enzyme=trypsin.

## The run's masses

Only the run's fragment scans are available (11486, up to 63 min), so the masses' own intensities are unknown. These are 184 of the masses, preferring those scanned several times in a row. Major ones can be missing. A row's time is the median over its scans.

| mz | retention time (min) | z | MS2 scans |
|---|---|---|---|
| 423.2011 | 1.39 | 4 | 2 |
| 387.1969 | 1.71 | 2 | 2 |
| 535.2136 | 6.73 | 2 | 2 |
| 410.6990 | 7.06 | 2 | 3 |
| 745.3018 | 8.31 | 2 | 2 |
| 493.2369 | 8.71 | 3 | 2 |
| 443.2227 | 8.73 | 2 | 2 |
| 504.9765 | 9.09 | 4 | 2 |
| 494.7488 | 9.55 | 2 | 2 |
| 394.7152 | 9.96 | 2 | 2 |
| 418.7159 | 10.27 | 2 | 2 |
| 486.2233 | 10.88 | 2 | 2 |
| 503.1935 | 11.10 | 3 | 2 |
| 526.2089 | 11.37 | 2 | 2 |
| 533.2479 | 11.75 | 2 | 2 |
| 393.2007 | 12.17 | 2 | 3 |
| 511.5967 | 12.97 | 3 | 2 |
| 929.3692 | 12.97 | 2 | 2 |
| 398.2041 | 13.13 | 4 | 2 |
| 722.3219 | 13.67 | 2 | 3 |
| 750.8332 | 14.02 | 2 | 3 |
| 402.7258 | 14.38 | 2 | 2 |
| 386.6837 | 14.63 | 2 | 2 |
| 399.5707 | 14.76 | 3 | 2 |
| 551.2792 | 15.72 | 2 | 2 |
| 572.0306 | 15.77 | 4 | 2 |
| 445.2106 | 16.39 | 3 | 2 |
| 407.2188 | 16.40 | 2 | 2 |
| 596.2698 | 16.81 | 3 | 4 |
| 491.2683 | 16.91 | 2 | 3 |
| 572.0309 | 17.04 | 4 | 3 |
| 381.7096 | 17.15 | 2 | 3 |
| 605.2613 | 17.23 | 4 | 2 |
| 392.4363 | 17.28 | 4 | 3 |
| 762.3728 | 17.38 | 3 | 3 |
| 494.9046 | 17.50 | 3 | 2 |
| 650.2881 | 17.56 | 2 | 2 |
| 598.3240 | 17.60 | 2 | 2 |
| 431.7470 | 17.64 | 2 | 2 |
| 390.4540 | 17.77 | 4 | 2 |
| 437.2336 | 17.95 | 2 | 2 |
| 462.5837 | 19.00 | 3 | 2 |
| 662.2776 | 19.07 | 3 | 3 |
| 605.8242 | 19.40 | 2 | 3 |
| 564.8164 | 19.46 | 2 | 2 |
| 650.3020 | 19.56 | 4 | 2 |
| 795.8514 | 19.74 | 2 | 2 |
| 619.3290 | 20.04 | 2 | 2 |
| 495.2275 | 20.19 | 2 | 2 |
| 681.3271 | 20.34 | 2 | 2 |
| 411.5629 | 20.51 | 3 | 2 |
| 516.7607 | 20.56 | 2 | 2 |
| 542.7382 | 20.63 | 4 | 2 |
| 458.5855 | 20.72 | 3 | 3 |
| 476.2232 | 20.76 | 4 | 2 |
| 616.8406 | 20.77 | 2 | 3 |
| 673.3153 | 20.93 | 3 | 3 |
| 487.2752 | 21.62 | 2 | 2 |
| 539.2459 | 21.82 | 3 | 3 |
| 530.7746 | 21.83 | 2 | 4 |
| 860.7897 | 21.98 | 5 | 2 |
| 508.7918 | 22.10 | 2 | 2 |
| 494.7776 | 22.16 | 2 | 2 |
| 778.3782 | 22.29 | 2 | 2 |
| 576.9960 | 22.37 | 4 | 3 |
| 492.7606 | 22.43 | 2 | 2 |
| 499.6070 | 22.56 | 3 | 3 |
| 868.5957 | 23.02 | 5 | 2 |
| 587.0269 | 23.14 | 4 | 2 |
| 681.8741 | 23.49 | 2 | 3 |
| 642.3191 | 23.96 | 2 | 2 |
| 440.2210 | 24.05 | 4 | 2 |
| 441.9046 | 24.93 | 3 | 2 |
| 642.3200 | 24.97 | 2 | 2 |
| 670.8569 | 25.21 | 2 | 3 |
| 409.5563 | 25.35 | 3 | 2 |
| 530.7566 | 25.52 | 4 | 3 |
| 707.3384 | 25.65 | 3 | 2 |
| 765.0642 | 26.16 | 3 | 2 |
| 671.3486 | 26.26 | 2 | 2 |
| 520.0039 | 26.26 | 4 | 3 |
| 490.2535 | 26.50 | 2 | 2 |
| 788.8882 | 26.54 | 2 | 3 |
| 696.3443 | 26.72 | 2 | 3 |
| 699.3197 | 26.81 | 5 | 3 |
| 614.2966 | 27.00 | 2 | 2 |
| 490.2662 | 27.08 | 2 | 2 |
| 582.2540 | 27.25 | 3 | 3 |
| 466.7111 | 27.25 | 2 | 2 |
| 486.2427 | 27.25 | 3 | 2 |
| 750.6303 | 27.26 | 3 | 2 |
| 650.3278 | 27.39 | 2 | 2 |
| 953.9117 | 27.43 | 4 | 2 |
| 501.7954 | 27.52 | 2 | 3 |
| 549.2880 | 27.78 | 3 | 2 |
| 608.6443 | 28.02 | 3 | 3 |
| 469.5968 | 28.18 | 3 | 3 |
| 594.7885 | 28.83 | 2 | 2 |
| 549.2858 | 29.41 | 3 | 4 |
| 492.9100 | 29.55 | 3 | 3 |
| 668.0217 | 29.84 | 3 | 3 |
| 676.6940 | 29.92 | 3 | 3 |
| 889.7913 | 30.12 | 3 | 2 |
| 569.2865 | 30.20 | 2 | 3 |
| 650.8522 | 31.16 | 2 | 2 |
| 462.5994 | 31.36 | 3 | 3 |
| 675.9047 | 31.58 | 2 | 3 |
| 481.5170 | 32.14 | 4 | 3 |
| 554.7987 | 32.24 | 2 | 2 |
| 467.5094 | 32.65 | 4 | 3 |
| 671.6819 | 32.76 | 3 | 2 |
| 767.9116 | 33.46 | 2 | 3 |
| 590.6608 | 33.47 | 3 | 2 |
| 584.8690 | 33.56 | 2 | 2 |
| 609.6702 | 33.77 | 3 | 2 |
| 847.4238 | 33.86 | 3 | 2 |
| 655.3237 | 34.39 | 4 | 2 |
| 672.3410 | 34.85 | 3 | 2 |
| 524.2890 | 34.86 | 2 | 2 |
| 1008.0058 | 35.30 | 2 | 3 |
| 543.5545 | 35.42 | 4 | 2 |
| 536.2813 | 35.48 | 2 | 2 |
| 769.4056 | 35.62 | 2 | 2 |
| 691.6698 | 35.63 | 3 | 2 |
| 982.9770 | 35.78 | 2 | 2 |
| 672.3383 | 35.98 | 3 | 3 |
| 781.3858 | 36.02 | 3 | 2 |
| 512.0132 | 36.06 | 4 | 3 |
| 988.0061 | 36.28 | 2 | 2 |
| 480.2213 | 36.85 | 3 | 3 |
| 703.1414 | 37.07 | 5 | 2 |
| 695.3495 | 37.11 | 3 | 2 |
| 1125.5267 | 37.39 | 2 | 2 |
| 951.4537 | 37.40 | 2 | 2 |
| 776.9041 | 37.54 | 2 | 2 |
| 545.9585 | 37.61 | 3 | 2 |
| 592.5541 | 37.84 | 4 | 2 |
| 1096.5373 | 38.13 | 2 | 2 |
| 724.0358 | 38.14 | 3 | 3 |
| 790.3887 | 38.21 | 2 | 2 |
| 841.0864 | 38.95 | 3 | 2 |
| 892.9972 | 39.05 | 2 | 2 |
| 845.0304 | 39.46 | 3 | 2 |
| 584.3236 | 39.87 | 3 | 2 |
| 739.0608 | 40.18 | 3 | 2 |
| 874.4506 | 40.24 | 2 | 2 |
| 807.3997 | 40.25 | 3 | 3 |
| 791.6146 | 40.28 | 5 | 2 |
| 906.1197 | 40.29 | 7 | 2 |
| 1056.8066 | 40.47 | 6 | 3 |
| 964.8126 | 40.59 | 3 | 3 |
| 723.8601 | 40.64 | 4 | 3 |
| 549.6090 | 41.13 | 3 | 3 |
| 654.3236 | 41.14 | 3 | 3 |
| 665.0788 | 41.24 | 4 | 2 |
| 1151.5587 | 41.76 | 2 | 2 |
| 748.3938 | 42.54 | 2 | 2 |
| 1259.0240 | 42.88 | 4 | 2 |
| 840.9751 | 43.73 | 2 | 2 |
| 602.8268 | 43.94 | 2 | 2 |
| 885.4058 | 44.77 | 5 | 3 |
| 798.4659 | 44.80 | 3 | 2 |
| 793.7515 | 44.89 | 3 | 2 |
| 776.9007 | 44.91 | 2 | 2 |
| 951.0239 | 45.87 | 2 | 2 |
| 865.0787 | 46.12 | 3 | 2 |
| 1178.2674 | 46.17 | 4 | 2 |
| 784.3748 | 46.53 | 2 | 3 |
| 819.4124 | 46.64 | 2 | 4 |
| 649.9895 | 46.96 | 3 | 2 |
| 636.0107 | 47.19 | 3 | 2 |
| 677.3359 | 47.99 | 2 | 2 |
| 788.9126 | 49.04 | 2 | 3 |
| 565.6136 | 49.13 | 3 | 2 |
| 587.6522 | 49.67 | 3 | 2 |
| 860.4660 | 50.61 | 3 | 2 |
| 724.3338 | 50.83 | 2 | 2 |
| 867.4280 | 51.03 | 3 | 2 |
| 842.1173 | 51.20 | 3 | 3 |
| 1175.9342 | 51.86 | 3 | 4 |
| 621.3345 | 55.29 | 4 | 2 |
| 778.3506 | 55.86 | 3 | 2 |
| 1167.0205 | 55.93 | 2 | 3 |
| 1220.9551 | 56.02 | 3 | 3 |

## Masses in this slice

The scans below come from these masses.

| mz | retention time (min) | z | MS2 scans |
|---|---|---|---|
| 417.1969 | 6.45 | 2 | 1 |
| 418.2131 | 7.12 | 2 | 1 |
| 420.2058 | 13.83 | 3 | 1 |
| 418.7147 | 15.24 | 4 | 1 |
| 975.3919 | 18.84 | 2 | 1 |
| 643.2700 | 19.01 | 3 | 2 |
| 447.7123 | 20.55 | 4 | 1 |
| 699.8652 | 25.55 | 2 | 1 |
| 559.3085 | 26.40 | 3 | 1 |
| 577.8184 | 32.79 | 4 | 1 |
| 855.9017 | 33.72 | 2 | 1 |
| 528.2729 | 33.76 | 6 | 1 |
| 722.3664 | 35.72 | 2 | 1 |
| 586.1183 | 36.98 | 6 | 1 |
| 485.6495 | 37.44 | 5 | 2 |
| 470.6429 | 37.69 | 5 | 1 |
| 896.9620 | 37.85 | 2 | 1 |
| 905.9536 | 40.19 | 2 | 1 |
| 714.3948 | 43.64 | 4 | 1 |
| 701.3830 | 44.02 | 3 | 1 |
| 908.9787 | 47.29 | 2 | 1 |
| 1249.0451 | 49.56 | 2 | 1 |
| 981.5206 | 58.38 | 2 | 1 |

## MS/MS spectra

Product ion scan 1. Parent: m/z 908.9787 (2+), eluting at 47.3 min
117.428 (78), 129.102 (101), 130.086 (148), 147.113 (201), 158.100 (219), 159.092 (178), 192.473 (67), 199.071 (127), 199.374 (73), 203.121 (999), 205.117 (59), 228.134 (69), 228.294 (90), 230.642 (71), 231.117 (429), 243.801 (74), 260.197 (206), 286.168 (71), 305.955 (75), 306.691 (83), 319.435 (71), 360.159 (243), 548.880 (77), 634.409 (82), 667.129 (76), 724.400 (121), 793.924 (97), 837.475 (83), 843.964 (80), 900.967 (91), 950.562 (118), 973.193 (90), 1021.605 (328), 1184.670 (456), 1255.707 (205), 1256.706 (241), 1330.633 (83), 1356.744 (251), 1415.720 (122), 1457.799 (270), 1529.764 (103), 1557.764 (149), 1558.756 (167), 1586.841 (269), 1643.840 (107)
Call: unknown

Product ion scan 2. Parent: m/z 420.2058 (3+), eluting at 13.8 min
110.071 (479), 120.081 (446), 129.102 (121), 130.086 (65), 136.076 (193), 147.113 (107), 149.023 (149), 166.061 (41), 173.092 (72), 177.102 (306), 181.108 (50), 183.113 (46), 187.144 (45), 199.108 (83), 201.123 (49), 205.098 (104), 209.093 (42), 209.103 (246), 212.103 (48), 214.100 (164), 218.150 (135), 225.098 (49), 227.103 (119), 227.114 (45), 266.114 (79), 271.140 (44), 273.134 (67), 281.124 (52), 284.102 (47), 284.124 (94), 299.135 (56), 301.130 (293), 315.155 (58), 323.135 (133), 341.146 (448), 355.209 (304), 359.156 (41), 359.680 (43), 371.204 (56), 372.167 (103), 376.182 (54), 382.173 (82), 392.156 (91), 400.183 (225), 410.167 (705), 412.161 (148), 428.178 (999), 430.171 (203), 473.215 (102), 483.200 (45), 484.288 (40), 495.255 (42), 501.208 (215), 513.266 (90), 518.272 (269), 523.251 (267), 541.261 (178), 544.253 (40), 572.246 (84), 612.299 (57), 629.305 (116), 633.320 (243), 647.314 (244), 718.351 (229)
Call: none found

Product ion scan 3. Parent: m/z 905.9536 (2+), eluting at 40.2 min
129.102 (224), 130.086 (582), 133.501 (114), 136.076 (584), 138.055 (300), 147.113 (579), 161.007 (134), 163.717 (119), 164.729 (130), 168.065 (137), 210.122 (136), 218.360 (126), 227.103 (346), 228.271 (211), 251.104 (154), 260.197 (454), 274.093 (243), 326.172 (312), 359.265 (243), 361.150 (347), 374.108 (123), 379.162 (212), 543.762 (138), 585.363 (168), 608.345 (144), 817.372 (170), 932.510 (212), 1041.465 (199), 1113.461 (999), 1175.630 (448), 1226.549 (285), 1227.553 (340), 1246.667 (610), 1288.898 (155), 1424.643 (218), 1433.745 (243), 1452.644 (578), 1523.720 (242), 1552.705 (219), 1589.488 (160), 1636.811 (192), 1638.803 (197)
Call: YSQWAGSVPDLPEVIK and a sodium ion in place of a proton (+21.982 Da), position not fixed by the fragments
Certainty: 0.90
Fragment assignments: 147.113 = y1 | 260.197 = y2 | 359.265 = y3 | 585.363 = y5 | 932.510 = y8 | 1175.630 = y11 | 1246.667 = y12 | 251.104 = b2 | 379.162 = b3 | 1113.461 = b10 | 1226.549 = b11 | 1452.644 = b13 | 129.102 = y1-18 | 130.086 = y1-17 | 361.150 = b3-18 | 1424.643 = a13 | 227.103 = internal PE | 326.172 = internal PEV | 136.076 = immonium Y | 1227.553 = b11 13C

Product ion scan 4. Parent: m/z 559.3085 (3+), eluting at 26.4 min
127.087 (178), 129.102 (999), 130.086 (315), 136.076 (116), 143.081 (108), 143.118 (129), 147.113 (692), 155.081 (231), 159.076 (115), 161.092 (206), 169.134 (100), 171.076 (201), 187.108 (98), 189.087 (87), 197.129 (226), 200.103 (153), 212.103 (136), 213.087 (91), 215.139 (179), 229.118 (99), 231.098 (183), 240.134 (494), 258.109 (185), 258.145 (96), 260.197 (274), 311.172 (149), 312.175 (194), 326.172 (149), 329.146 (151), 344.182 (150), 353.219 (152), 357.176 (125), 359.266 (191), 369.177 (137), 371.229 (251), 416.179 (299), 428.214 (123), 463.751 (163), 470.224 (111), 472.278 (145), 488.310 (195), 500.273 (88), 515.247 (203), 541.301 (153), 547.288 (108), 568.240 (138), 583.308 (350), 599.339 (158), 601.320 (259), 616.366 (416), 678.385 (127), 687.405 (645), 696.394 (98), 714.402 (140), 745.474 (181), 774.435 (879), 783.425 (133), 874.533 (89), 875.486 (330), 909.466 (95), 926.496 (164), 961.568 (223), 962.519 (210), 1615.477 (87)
Call: EKITELSTSAQEVIK
Certainty: 0.99
Fragment assignments: 147.113 = y1 | 260.197 = y2 | 359.266 = y3 | 488.310 = y4 | 616.366 = y5 | 687.405 = y6 | 774.435 = y7 | 875.486 = y8 | 962.519 = y9 | 258.145 = b2 | 371.229 = b3 | 472.278 = b4 | 601.320 = b5 | 714.402 = b6 | 129.102 = y1-18 | 130.086 = y1-17 | 599.339 = y5-17 | 240.134 = b2-18 | 353.219 = b3-18 | 583.308 = b5-18 | 696.394 = b6-18 | 783.425 = b7-18 | 159.076 = internal SA | 161.092 = internal ST-28 | 171.076 = internal ST-18 | 189.087 = internal ST | 197.129 = internal IT-18 | 200.103 = internal AQ | 213.087 = internal TE-18 | 215.139 = internal IT | 229.118 = internal EV | 231.098 = internal TE | 258.109 = internal QE | 326.172 = internal ITE-18 | 329.146 = internal AQE | 344.182 = internal ITE | 357.176 = internal QEV | 416.179 = internal SAQE | 428.214 = internal AQEV

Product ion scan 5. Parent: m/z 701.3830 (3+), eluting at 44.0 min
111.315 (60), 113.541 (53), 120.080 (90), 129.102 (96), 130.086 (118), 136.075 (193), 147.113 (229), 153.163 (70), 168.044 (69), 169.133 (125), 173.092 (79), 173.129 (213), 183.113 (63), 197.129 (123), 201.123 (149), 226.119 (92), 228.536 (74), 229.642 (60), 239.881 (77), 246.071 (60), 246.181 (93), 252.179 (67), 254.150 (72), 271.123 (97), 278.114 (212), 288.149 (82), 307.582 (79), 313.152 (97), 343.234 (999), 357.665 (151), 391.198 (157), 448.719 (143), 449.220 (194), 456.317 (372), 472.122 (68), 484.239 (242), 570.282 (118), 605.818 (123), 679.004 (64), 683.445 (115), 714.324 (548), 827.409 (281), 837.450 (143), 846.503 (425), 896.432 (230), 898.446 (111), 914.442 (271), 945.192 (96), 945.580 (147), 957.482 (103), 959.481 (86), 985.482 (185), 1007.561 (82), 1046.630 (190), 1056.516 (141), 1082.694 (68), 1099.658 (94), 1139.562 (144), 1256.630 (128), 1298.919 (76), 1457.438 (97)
Call: MRPEAELSAATVYNLLPVK
Certainty: 0.99
Fragment assignments: 147.113 = y1 | 246.181 = y2 | 343.234 = y3 | 456.317 = y4 | 683.445 = y6 | 846.503 = y7 | 945.580 = y8 | 1046.630 = y9 | 288.149 = b2 | 714.324 = b6 | 357.665 = b6^2 | 827.409 = b7 | 914.442 = b8 | 985.482 = b9 | 1056.516 = b10 | 1256.630 = b12 | 129.102 = y1-18 | 130.086 = y1-17 | 1099.658 = y10-18 | 271.123 = b2-17 | 896.432 = b8-18 | 448.719 = b8-18^2 | 484.239 = b9-18^2 | 1139.562 = b11-18 | 570.282 = b11-18^2 | 957.482 = a9 | 169.133 = internal PV-28 | 173.092 = internal AT | 173.129 = internal LS-28 | 183.113 = internal LS-18 | 197.129 = internal PV | 201.123 = internal LS | 278.114 = internal YN | 391.198 = internal YNL | 136.075 = immonium Y

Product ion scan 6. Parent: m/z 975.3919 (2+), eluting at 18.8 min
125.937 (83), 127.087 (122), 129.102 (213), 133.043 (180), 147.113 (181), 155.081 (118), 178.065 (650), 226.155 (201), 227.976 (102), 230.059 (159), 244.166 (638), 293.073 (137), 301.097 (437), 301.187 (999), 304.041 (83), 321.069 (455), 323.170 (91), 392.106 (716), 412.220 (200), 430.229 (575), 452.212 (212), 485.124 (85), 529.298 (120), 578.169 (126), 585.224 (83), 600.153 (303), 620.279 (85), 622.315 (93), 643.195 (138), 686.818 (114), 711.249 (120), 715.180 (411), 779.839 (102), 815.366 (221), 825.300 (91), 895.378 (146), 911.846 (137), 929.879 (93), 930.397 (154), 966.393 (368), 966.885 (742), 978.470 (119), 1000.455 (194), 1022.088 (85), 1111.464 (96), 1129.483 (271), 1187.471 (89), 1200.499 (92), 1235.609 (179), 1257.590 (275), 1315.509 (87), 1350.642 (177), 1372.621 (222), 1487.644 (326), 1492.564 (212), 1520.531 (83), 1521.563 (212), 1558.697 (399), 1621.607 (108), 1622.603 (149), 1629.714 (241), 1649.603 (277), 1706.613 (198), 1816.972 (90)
Call: C[Carbamidomethyl]C[Carbamidomethyl]AADDKEAC[Carbamidomethyl]FAVEGPK plus a sodium ion in place of a proton (+21.982 Da), site not determined
Certainty: 0.90
Fragment assignments: 147.113 = y1 | 244.166 = y2 | 301.187 = y3 | 430.229 = y4 | 529.298 = y5 | 978.470 = y9 | 1129.483 = y10 | 1257.590 = y11 | 1372.621 = y12 | 686.818 = y12^2 | 1487.644 = y13 | 1558.697 = y14 | 779.839 = y14^2 | 1629.714 = y15 | 815.366 = y15^2 | 895.378 = y16^2 | 321.069 = b2 | 392.106 = b3 | 578.169 = b5 | 711.249 = b12^2 | 1649.603 = b14 | 825.300 = b14^2 | 1706.613 = b15 | 129.102 = y1-18 | 226.155 = y2-18 | 412.220 = y4-18 | 133.043 = a1 | 293.073 = a2 | 1621.607 = a14 | 966.393 = p-18^2 | 966.885 = p-17^2 | 127.087 = internal GP-28 | 155.081 = internal GP | 1622.603 = a14 13C

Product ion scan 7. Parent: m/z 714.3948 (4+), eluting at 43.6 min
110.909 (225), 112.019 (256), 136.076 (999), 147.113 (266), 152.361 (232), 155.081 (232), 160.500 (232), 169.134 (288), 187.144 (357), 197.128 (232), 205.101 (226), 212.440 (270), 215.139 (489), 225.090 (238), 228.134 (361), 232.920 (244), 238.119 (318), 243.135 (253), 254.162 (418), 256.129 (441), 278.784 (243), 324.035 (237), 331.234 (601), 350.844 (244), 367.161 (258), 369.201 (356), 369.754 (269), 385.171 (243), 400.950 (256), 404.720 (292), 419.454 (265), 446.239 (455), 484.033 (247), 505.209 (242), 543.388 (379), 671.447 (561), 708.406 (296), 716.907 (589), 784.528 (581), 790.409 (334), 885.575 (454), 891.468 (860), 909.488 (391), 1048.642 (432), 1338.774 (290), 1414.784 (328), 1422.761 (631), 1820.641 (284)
Call: PRPGVTEATITGLEPGTEYTIQVIALK
Certainty: 0.90
Fragment assignments: 147.113 = y1 | 331.234 = y3 | 543.388 = y5 | 671.447 = y6 | 784.528 = y7 | 885.575 = y8 | 1048.642 = y9 | 716.907 = y13^2 | 254.162 = b2 | 369.201 = b7^2 | 404.720 = b8^2 | 909.488 = b9 | 1422.761 = b14 | 1414.784 = y13-18 | 891.468 = b9-18 | 446.239 = b9-18^2 | 155.081 = internal PG | 187.144 = internal TI-28 | 197.128 = internal TI-18 | 215.139 = internal TI | 228.134 = internal QV | 238.119 = internal PGT-18 | 243.135 = internal LE | 256.129 = internal PGT | 385.171 = internal EPGT | 136.076 = immonium Y

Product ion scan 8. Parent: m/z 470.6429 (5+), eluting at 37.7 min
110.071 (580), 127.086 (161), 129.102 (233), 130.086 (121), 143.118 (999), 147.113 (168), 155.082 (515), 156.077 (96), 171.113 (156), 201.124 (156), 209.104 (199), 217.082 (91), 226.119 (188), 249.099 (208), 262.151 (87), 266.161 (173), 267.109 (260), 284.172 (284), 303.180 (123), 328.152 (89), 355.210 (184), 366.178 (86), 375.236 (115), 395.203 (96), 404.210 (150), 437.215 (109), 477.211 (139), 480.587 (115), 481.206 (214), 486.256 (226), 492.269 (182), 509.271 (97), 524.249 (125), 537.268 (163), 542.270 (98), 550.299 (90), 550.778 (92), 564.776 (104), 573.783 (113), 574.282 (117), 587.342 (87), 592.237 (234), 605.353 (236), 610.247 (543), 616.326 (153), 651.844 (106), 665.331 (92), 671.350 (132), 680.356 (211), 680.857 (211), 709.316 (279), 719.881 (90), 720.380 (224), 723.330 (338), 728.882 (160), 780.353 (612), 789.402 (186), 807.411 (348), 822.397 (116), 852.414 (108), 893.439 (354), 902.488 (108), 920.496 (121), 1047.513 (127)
Call: AVEHLDDLPGALS[Dehydrated]ELSDLHAHK
Certainty: 0.45
Other candidates: AVEHLDDLPGALSE[Dehydrated]LSDLHAHK (0.40); none of these (0.15)
Same sequence; the site is what is uncertain.
Fragment assignments under the best match: 147.113 = y1 | 284.172 = y2 | 355.210 = y3 | 492.269 = y4 | 605.353 = y5 | 303.180 = y5^2 | 720.380 = y6 | 807.411 = y7 | 404.210 = y7^2 | 920.496 = y8 | 651.844 = y12^2 | 680.356 = y13^2 | 728.882 = y14^2 | 486.256 = y14^3 | 171.113 = b2 | 437.215 = b4 | 550.299 = b5 | 665.331 = b6 | 780.353 = b7 | 893.439 = b8 | 1047.513 = b10 | 616.326 = b12^2 | 129.102 = y1-18 | 130.086 = y1-17 | 266.161 = y2-18 | 789.402 = y7-18 | 395.203 = y7-18^2 | 902.488 = y8-18 | 671.350 = y13-18^2 | 719.881 = y14-18^2 | 550.778 = b11-18^2 | 143.118 = a2 | 127.086 = internal PG-28 | 155.082 = internal PG | 201.124 = internal LS | 209.104 = internal HA | 226.119 = internal PGA | 249.099 = internal EH-18 | 267.109 = internal EH | 366.178 = internal VEH | 481.206 = internal HLDD | 537.268 = internal PGALS[Dehydrated]E | 110.071 = immonium H | 680.857 = y13^2 13C

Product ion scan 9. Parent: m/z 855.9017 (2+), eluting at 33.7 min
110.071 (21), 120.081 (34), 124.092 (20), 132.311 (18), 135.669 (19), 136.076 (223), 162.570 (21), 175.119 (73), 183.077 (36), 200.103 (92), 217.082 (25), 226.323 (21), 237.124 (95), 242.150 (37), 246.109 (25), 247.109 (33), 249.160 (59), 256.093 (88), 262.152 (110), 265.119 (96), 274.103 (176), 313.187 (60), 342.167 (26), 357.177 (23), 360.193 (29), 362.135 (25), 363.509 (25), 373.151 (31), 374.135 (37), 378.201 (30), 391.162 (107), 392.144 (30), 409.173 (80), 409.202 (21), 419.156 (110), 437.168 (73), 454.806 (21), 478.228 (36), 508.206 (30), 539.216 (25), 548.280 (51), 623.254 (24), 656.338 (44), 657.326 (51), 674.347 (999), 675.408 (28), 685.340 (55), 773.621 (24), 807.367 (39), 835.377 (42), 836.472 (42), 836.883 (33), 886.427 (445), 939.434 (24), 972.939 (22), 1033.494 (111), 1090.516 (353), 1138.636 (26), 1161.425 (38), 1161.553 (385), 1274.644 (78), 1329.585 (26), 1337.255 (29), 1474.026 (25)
Call: GDTYIAGFPDPVSESR
Certainty: 0.99
Fragment assignments: 175.119 = y1 | 262.152 = y2 | 478.228 = y4 | 674.347 = y6 | 886.427 = y8 | 1033.494 = y9 | 1090.516 = y10 | 1161.553 = y11 | 1274.644 = y12 | 274.103 = b3 | 437.168 = b4 | 656.338 = y6-18 | 657.326 = y6-17 | 256.093 = b3-18 | 419.156 = b4-18 | 807.367 = b8-18 | 246.109 = a3 | 409.173 = a4 | 217.082 = internal DT | 237.124 = internal TY-28 | 242.150 = internal IAG | 247.109 = internal TY-18 | 265.119 = internal TY | 360.193 = internal TYI-18 | 378.201 = internal TYI | 120.081 = immonium F | 136.076 = immonium Y

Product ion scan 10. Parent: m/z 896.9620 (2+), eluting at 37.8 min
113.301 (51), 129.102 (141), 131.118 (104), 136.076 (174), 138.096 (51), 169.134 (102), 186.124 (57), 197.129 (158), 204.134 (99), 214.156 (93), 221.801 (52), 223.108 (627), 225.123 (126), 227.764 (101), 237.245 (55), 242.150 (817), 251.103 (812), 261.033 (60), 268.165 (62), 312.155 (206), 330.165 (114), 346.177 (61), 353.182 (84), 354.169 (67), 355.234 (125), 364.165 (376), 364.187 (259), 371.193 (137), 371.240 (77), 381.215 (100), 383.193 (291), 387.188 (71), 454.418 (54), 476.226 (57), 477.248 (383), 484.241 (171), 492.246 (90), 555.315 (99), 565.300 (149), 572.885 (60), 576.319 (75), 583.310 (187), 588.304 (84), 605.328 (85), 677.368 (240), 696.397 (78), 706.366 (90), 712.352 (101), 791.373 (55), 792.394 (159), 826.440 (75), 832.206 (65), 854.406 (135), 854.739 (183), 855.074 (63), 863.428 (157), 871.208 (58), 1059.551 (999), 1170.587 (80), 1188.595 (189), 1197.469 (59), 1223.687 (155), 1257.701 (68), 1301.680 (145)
Call: SYIQLEPVADTVIC[Carbamidomethyl]GK
Certainty: 0.99
Fragment assignments: 204.134 = y2 | 364.165 = y3 | 477.248 = y4 | 576.319 = y5 | 677.368 = y6 | 792.394 = y7 | 863.428 = y8 | 1059.551 = y10 | 1188.595 = y11 | 1301.680 = y12 | 251.103 = b2 | 364.187 = b3 | 492.246 = b4 | 605.328 = b5 | 129.102 = y1-18 | 186.124 = y2-18 | 1170.587 = y11-18 | 706.366 = y13-18^2 | 346.177 = b3-18 | 588.304 = b5-17 | 223.108 = a2 | 169.134 = internal PV-28 | 197.129 = internal PV | 214.156 = internal IQ-28 | 242.150 = internal IQ | 268.165 = internal PVA | 353.182 = internal QLE-18 | 355.234 = internal IQL | 371.193 = internal QLE | 383.193 = internal PVAD | 387.188 = internal VADT | 484.241 = internal PVADT | 583.310 = internal PVADTV | 136.076 = immonium Y

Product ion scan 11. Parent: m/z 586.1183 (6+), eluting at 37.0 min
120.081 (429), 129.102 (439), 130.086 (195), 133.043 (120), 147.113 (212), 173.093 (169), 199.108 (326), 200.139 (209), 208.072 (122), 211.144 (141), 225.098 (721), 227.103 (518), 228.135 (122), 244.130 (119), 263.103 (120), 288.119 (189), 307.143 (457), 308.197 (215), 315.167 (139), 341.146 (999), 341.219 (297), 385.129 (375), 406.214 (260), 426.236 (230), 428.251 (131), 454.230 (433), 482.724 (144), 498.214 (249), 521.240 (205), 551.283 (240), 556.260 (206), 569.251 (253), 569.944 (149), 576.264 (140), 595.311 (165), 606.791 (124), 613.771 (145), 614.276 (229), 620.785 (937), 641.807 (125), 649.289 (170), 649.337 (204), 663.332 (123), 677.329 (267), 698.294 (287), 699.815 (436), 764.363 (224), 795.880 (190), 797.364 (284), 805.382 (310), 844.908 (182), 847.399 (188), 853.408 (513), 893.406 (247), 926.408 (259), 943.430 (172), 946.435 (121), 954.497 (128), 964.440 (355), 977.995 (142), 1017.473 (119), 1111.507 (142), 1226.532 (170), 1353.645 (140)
Call: SHC[Carbamidomethyl]IAEVEKDAIPENLPPLTADFAEDKDVC[Carbamidomethyl]K
Certainty: 0.99
Fragment assignments: 147.113 = y1 | 307.143 = y2 | 406.214 = y3 | 521.240 = y4 | 649.337 = y5 | 764.363 = y6 | 893.406 = y7 | 964.440 = y8 | 482.724 = y8^2 | 1111.507 = y9 | 556.260 = y9^2 | 1226.532 = y10 | 613.771 = y10^2 | 649.289 = y11^2 | 699.815 = y12^2 | 853.408 = y15^2 | 225.098 = b2 | 385.129 = b3 | 498.214 = b4 | 569.251 = b5 | 698.294 = b6 | 797.364 = b7 | 926.408 = b8 | 620.785 = b11^2 | 1353.645 = b12 | 677.329 = b12^2 | 847.399 = b15^2 | 129.102 = y1-18 | 130.086 = y1-17 | 946.435 = y8-18 | 795.880 = y14-18^2 | 576.264 = b10-18^2 | 173.093 = internal TA | 199.108 = internal PE-28 | 200.139 = internal NL-28 | 211.144 = internal IP | 227.103 = internal PE | 228.135 = internal NL | 244.130 = internal KD | 263.103 = internal DF | 288.119 = internal TAD | 308.197 = internal LPP | 315.167 = internal KDA | 341.146 = internal PEN | 428.251 = internal KDAI | 454.230 = internal IPEN | 551.283 = internal PENLP | 595.311 = internal PPLTAD | 120.081 = immonium F | 133.043 = immonium C(cam)

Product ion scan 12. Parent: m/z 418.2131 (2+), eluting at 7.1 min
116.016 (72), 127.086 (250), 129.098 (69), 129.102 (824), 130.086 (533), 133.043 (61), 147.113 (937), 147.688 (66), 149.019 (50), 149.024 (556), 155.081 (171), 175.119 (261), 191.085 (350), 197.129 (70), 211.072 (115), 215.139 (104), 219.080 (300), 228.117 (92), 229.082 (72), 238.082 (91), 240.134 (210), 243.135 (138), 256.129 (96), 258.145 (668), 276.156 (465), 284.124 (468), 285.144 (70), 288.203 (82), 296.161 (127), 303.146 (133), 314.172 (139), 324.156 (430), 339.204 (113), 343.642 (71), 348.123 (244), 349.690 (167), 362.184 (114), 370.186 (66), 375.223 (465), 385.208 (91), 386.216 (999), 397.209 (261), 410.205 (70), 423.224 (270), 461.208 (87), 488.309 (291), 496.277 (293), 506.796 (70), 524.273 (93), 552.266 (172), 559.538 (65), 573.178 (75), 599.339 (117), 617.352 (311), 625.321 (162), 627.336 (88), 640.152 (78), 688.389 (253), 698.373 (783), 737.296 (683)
Call: M[Oxidation]AEIVEK
Certainty: 0.90
Fragment assignments: 147.113 = y1 | 276.156 = y2 | 375.223 = y3 | 488.309 = y4 | 617.352 = y5 | 688.389 = y6 | 219.080 = b2 | 348.123 = b3 | 461.208 = b4 | 129.102 = y1-18 | 130.086 = y1-17 | 258.145 = y2-18 | 599.339 = y5-18 | 155.081 = b2-64 | 284.124 = b3-64 | 397.209 = b4-64 | 496.277 = b5-64 | 625.321 = b6-64 | 191.085 = a2 | 386.216 = p-64^2 | 296.161 = internal AEI-18 | 314.172 = internal AEI

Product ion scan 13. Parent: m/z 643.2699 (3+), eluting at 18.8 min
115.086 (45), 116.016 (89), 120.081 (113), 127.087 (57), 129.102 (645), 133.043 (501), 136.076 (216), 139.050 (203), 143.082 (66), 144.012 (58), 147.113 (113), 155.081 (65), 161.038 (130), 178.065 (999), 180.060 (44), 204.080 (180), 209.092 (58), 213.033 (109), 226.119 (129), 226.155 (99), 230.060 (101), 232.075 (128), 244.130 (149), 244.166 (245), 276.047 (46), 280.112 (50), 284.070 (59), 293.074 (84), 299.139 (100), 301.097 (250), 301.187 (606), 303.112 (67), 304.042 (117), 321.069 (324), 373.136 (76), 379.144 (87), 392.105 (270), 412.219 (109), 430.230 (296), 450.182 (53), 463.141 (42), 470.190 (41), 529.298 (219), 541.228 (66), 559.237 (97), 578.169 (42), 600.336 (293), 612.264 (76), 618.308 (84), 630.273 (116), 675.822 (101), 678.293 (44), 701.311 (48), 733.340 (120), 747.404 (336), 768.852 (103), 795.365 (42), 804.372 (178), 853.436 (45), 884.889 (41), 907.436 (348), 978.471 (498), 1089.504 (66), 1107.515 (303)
Compared with scan 6, the neutral mass is about 21.98 Da lighter. The peaks in common include that scan's b3, b5, y1, y2, y3, y4, y5 and y9. Moved by the same mass, divided by the ion's charge: that scan's y10 to 1107.515, y12^2 to 675.822, y14^2 to 768.852, y15^2 to 804.372.
Call: C[Carbamidomethyl]C[Carbamidomethyl]AADDKEAC[Carbamidomethyl]FAVEGPK
Certainty: 0.99
Fragment assignments: 147.113 = y1 | 244.166 = y2 | 301.187 = y3 | 430.230 = y4 | 529.298 = y5 | 600.336 = y6 | 747.404 = y7 | 907.436 = y8 | 978.471 = y9 | 1107.515 = y10 | 618.308 = y11^2 | 675.822 = y12^2 | 733.340 = y13^2 | 768.852 = y14^2 | 804.372 = y15^2 | 321.069 = b2 | 392.105 = b3 | 463.141 = b4 | 578.169 = b5 | 129.102 = y1-18 | 226.155 = y2-18 | 412.219 = y4-18 | 1089.504 = y10-18 | 795.365 = y15-18^2 | 133.043 = a1 | 293.074 = a2 | 115.086 = internal AA-28 | 127.087 = internal GP-28 | 143.082 = internal AA | 155.081 = internal GP | 204.080 = internal C[Carbamidomethyl]A-28 | 232.075 = internal C[Carbamidomethyl]A | 244.130 = internal DK | 303.112 = internal C[Carbamidomethyl]AA | 373.136 = internal AADD | 379.144 = internal AC[Carbamidomethyl]F | 450.182 = internal AC[Carbamidomethyl]FA | 120.081 = immonium F

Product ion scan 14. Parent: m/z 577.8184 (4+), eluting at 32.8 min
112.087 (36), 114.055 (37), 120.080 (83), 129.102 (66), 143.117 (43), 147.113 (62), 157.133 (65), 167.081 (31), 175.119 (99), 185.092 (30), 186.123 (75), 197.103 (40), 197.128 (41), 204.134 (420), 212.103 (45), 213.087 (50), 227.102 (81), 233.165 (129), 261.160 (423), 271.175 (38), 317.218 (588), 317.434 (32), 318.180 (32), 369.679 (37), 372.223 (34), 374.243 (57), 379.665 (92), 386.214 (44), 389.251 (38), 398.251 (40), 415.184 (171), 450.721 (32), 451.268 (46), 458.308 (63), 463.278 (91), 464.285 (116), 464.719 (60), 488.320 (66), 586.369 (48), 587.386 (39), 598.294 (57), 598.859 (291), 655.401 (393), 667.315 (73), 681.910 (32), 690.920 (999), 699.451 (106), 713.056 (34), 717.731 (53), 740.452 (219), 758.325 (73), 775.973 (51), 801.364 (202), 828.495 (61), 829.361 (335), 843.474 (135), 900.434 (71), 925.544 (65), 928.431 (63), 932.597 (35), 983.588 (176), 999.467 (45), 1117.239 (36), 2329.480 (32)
Call: GTARPDC[Carbamidomethyl]AVAIGRPLGEVVTLR
Certainty: 0.99
Fragment assignments: 175.119 = y1 | 389.251 = y3 | 488.320 = y4 | 587.386 = y5 | 983.588 = y9 | 598.859 = y11^2 | 655.401 = y12^2 | 690.920 = y13^2 | 740.452 = y14^2 | 775.973 = y15^2 | 386.214 = b4 | 598.294 = b6 | 758.325 = b7 | 379.665 = b7^2 | 829.361 = b8 | 415.184 = b8^2 | 928.431 = b9 | 464.719 = b9^2 | 999.467 = b10 | 271.175 = y2-17 | 372.223 = y3-17 | 186.123 = y3-18^2 | 681.910 = y13-18^2 | 212.103 = b3-18 | 801.364 = a8 | 900.434 = a9 | 185.092 = internal PD-28 | 213.087 = internal PD | 398.251 = internal AIGR | 112.087 = immonium R-17

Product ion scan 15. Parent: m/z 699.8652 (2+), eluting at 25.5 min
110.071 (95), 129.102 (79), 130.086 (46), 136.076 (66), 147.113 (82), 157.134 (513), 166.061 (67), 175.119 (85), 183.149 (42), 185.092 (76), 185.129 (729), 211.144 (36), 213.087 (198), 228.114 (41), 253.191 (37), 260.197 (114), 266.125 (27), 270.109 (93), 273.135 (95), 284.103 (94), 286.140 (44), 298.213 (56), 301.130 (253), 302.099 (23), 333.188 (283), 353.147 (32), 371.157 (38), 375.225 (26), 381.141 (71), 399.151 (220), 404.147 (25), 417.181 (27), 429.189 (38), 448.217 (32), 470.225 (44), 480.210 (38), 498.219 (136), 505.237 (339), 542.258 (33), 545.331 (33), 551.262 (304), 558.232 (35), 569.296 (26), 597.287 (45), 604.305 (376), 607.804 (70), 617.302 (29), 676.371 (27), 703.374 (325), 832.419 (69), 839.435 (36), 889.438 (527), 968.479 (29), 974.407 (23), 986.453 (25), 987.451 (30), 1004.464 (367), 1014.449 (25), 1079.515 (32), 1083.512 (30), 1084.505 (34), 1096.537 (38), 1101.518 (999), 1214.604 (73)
Call: AILPDGEVVGDSAR
Certainty: 0.99
Fragment assignments: 175.119 = y1 | 333.188 = y3 | 448.217 = y4 | 505.237 = y5 | 604.305 = y6 | 703.374 = y7 | 832.419 = y8 | 889.438 = y9 | 1004.464 = y10 | 1101.518 = y11 | 551.262 = y11^2 | 1214.604 = y12 | 607.804 = y12^2 | 185.129 = b2 | 298.213 = b3 | 986.453 = y10-18 | 1083.512 = y11-18 | 542.258 = y11-18^2 | 157.134 = a2 | 183.149 = internal LP-28 | 185.092 = internal PD-28 | 211.144 = internal LP | 213.087 = internal PD | 270.109 = internal PDG | 286.140 = internal GEV | 302.099 = internal DGE | 399.151 = internal PDGE | 498.219 = internal PDGEV | 597.287 = internal PDGEVV | 987.451 = y10-18 13C

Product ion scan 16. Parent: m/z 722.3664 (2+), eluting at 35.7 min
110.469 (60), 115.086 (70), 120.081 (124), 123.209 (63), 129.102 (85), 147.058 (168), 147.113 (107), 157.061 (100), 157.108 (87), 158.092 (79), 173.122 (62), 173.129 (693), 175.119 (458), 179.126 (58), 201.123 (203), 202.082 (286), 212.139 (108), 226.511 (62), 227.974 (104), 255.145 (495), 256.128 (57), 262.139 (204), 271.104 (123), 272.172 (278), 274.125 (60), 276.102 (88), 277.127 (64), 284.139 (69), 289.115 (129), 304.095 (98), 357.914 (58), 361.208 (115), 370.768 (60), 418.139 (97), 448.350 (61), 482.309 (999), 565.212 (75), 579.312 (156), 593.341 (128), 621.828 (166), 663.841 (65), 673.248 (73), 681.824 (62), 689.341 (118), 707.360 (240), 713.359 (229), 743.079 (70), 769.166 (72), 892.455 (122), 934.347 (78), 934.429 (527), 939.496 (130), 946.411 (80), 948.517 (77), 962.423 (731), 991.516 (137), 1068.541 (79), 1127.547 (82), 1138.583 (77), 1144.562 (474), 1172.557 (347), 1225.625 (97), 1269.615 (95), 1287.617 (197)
Call: SNSFVYLEPLPR plus a sodium ion in place of a proton (+21.982 Da), site not determined
Certainty: 0.30
Other candidates: none of these (0.70)
Fragment assignments: 175.119 = y1 | 272.172 = y2 | 482.309 = y4 | 621.828 = y10^2 | 202.082 = b2 | 289.115 = b3 | 962.423 = b8 | 1172.557 = b10 | 1269.615 = b11 | 157.108 = y1-18 | 158.092 = y1-17 | 255.145 = y2-17 | 892.455 = y7-17 | 991.516 = y8-17 | 1138.583 = y9-17 | 1225.625 = y10-17 | 271.104 = b3-18 | 934.429 = a8 | 1144.562 = a10 | 713.359 = p-18^2 | 120.081 = immonium F

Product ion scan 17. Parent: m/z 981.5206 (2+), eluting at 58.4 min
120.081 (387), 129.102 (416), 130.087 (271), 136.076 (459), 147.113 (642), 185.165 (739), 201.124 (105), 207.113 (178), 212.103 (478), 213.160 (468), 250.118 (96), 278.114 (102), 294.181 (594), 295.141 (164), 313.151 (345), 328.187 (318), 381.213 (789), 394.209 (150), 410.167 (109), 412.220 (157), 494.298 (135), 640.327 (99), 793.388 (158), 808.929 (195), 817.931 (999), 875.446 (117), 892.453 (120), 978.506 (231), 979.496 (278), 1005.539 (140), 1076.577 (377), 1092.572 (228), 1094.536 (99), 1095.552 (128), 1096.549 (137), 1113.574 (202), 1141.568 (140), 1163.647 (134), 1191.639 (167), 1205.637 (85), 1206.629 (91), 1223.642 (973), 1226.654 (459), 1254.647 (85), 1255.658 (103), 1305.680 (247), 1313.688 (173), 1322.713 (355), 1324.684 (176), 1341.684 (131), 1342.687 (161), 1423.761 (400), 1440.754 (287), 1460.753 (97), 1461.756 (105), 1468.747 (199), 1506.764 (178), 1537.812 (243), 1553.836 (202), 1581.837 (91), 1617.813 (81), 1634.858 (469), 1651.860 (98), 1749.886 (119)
Call: none found

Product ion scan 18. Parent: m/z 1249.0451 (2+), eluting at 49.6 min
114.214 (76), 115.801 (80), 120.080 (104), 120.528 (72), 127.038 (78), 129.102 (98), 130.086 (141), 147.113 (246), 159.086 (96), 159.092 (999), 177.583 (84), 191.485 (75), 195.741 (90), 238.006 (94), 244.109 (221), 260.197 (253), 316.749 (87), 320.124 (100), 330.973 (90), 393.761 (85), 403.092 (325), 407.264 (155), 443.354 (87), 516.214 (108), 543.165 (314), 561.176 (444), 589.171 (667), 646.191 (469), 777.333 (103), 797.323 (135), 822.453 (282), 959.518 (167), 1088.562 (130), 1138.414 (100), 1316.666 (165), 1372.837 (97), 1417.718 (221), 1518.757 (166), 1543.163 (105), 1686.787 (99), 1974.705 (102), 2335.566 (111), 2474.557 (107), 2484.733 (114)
Call: C[Pyro-carbamidomethyl]SDGWGFDATTLDEHGNMLFLK
Certainty: 0.70
Other candidates: none of these (0.30)
Fragment assignments: 147.113 = y1 | 260.197 = y2 | 407.264 = y3 | 822.453 = y7 | 959.518 = y8 | 1088.562 = y9 | 1316.666 = y11 | 1417.718 = y12 | 1518.757 = y13 | 403.092 = b4 | 589.171 = b5 | 646.191 = b6 | 129.102 = y1-18 | 130.086 = y1-17 | 561.176 = a5 | 244.109 = internal GW | 320.124 = internal GFD | 120.080 = immonium F | 159.092 = immonium W

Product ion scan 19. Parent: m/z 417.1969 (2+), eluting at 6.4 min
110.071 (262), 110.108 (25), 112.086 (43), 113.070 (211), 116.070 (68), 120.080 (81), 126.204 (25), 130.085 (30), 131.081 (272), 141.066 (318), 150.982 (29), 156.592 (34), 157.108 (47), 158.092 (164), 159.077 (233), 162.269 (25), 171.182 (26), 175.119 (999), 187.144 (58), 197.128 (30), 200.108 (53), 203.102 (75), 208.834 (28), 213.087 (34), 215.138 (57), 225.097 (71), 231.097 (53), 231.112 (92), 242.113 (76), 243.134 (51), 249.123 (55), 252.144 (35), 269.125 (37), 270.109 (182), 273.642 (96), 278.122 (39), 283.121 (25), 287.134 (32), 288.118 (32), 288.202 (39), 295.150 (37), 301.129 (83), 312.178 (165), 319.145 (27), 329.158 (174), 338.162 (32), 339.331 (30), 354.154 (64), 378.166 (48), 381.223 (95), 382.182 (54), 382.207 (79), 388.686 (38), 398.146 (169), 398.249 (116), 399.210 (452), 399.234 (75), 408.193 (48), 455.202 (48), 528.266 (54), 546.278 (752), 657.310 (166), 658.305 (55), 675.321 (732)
Call: GTEFSHR
Certainty: 0.99
Fragment assignments: 175.119 = y1 | 312.178 = y2 | 399.210 = y3 | 546.278 = y4 | 273.642 = y4^2 | 675.321 = y5 | 338.162 = y5^2 | 388.686 = y6^2 | 159.077 = b2 | 288.118 = b3 | 157.108 = y1-18 | 158.092 = y1-17 | 295.150 = y2-17 | 382.182 = y3-17 | 528.266 = y4-18 | 657.310 = y5-18 | 329.158 = y5-18^2 | 141.066 = b2-18 | 270.109 = b3-18 | 131.081 = a2 | 408.193 = p-18^2 | 203.102 = internal TE-28 | 213.087 = internal TE-18 | 225.097 = internal SH | 231.097 = internal TE | 378.166 = internal TEF | 110.071 = immonium H | 112.086 = immonium R-17 | 120.080 = immonium F

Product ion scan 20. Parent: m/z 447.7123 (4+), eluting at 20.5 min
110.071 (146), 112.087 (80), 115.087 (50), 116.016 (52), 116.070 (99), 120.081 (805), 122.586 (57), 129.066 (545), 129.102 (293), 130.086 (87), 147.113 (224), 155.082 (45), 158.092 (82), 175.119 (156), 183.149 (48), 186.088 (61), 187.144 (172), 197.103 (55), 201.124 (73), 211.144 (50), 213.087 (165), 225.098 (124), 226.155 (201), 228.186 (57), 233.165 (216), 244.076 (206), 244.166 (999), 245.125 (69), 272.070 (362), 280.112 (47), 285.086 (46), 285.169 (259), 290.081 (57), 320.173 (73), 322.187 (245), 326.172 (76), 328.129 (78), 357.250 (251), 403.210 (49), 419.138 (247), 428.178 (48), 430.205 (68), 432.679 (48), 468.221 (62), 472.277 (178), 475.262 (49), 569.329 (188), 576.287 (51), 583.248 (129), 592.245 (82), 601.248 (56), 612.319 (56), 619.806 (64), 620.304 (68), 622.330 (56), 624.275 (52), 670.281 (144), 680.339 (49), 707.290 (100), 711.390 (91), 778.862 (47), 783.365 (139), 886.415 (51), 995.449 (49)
Call: EC[Carbamidomethyl]FLSHKDDSPDLPK
Certainty: 0.99
Fragment assignments: 147.113 = y1 | 244.166 = y2 | 122.586 = y2^2 | 357.250 = y3 | 472.277 = y4 | 569.329 = y5 | 285.169 = y5^2 | 886.415 = y8 | 576.287 = y10^2 | 619.806 = y11^2 | 290.081 = b2 | 129.102 = y1-18 | 130.086 = y1-17 | 226.155 = y2-18 | 320.173 = y6-17^2 | 272.070 = b2-18 | 419.138 = b3-18 | 601.248 = b10-18^2 | 707.290 = b12-18^2 | 183.149 = internal LP-28 | 197.103 = internal SH-28 | 201.124 = internal LS | 211.144 = internal LP | 213.087 = internal PD | 225.098 = internal SH | 326.172 = internal PDL | 468.221 = internal SHKD | 110.071 = immonium H | 120.081 = immonium F | 620.304 = y11^2 13C

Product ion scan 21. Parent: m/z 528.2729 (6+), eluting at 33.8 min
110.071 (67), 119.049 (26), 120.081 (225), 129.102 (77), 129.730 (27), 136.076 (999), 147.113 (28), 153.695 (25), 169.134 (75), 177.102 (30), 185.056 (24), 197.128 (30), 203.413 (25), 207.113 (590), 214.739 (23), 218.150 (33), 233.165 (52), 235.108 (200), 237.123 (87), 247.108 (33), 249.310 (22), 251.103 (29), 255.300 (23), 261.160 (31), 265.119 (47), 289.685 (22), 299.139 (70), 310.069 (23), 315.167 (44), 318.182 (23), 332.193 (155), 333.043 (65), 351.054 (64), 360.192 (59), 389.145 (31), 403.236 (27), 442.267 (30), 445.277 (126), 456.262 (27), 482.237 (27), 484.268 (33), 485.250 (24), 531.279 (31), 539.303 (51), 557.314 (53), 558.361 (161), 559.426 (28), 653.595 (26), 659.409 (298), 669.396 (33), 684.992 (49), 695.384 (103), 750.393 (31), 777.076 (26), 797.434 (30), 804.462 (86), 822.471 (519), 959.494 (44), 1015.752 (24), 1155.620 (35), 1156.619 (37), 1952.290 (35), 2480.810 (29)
Call: KMPVTYDN[Deamidated]GFLFIHTDKPVYTPHQSVK with an M+1 precursor
Certainty: 0.85
Other candidates: KMPVTYDNGFLFIHTDKPVYTPHQSVK with an M+2 precursor (0.05)
The extra dalton could be deamidation or an isotope peak.
Fragment assignments under the best match: 147.113 = y1 | 695.384 = y6 | 959.494 = y8 | 1155.620 = y10 | 750.393 = y13^2 | 777.076 = y20^3 | 456.262 = b4 | 557.314 = b5 | 129.102 = y1-18 | 539.303 = b5-18 | 315.167 = internal QSV | 318.182 = internal GFL | 360.192 = internal PVY | 482.237 = internal HTDK | 110.071 = immonium H | 120.081 = immonium F | 136.076 = immonium Y | 1156.619 = y10 13C

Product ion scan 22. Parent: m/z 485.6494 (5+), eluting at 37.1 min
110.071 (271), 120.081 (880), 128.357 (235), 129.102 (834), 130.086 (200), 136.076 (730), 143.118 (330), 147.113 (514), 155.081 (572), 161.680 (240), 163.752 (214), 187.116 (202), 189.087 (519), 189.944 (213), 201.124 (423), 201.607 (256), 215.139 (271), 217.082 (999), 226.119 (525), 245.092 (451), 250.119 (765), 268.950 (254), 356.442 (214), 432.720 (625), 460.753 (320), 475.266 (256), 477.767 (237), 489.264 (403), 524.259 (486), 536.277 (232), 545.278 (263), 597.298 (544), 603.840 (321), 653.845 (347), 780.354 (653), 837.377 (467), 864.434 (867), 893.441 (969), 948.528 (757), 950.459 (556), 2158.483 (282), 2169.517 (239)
Call: AVEHLDDLPGALSELSDLH[Carbamidomethyl]AHK
Certainty: 0.15
Other candidates: AVEHLDDLPGALSELSDLHAH[Carbamidomethyl]K (0.15); AVEHLDDLPGALSELSD[Carbamidomethyl]LHAHK (0.05); none of these (0.65)
Same sequence; the site is what is uncertain.
Fragment assignments under the best match: 147.113 = y1 | 864.434 = y7 | 432.720 = y7^2 | 489.264 = y8^2 | 597.298 = y10^2 | 653.845 = y11^2 | 780.354 = b7 | 893.441 = b8 | 524.259 = b10^2 | 129.102 = y1-18 | 130.086 = y1-17 | 545.278 = y9-17^2 | 143.118 = a2 | 226.119 = internal PGA | 110.071 = immonium H

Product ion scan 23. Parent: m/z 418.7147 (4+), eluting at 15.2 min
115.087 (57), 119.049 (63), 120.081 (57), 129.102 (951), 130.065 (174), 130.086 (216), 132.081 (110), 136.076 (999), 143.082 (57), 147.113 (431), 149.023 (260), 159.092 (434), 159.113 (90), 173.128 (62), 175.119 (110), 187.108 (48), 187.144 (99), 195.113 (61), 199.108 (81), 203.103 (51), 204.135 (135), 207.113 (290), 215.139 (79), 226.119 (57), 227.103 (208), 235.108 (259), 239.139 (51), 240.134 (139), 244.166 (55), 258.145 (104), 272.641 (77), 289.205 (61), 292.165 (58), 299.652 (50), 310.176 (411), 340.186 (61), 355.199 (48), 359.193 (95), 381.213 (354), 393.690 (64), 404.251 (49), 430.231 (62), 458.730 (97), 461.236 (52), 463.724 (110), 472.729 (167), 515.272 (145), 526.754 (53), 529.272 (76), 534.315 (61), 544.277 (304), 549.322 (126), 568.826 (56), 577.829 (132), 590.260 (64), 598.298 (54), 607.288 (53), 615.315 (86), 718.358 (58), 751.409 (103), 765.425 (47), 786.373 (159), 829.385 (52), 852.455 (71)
Call: KETAC[Carbamidomethyl]KPEIAYAYK
Certainty: 0.99
Fragment assignments: 147.113 = y1 | 310.176 = y2 | 381.213 = y3 | 544.277 = y4 | 272.641 = y4^2 | 615.315 = y5 | 258.145 = b2 | 359.193 = b3 | 430.231 = b4 | 590.260 = b5 | 718.358 = b6 | 472.729 = b8^2 | 529.272 = b9^2 | 129.102 = y1-18 | 130.086 = y1-17 | 292.165 = y2-18 | 240.134 = b2-18 | 463.724 = b8-18^2 | 199.108 = internal PE-28 | 207.113 = internal AY-28 | 227.103 = internal PE | 235.108 = internal AY | 340.186 = internal PEI | 355.199 = internal KPE | 136.076 = immonium Y

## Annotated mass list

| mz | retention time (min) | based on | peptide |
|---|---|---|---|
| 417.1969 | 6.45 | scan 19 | GTEFSHR |
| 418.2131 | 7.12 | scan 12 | M[Oxidation]AEIVEK |
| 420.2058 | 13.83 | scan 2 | not assigned |
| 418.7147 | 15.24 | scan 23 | KETAC[Carbamidomethyl]KPEIAYAYK |
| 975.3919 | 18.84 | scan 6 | C[Carbamidomethyl]C[Carbamidomethyl]AADDKEAC[Carbamidomethyl]FAVEGPK, carrying a sodium ion in place of a proton (+21.982 Da) at an undetermined site |
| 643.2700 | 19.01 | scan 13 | C[Carbamidomethyl]C[Carbamidomethyl]AADDKEAC[Carbamidomethyl]FAVEGPK |
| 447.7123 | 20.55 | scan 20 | EC[Carbamidomethyl]FLSHKDDSPDLPK |
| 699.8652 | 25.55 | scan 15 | AILPDGEVVGDSAR |
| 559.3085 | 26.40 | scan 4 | EKITELSTSAQEVIK |
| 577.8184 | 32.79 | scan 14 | GTARPDC[Carbamidomethyl]AVAIGRPLGEVVTLR |
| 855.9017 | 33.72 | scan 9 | GDTYIAGFPDPVSESR |
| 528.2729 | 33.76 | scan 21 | KMPVTYDN[Deamidated]GFLFIHTDKPVYTPHQSVK with an M+1 precursor |
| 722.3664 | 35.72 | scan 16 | SNSFVYLEPLPR plus a sodium ion in place of a proton (+21.982 Da), site not determined (only a guess) |
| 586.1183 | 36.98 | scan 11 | SHC[Carbamidomethyl]IAEVEKDAIPENLPPLTADFAEDKDVC[Carbamidomethyl]K |
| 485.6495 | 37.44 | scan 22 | AVEHLDDLPGALSELSDLH[Carbamidomethyl]AHK (only a guess) |
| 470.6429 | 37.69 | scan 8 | AVEHLDDLPGALS[Dehydrated]ELSDLHAHK (site uncertain) |
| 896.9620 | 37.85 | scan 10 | SYIQLEPVADTVIC[Carbamidomethyl]GK |
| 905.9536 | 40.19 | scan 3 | YSQWAGSVPDLPEVIK, carrying a sodium ion in place of a proton (+21.982 Da) at an undetermined site |
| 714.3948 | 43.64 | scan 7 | PRPGVTEATITGLEPGTEYTIQVIALK |
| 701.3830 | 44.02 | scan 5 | MRPEAELSAATVYNLLPVK |
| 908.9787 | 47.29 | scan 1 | not assigned |
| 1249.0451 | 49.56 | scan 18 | C[Pyro-carbamidomethyl]SDGWGFDATTLDEHGNMLFLK (uncertain) |
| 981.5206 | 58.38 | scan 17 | not assigned |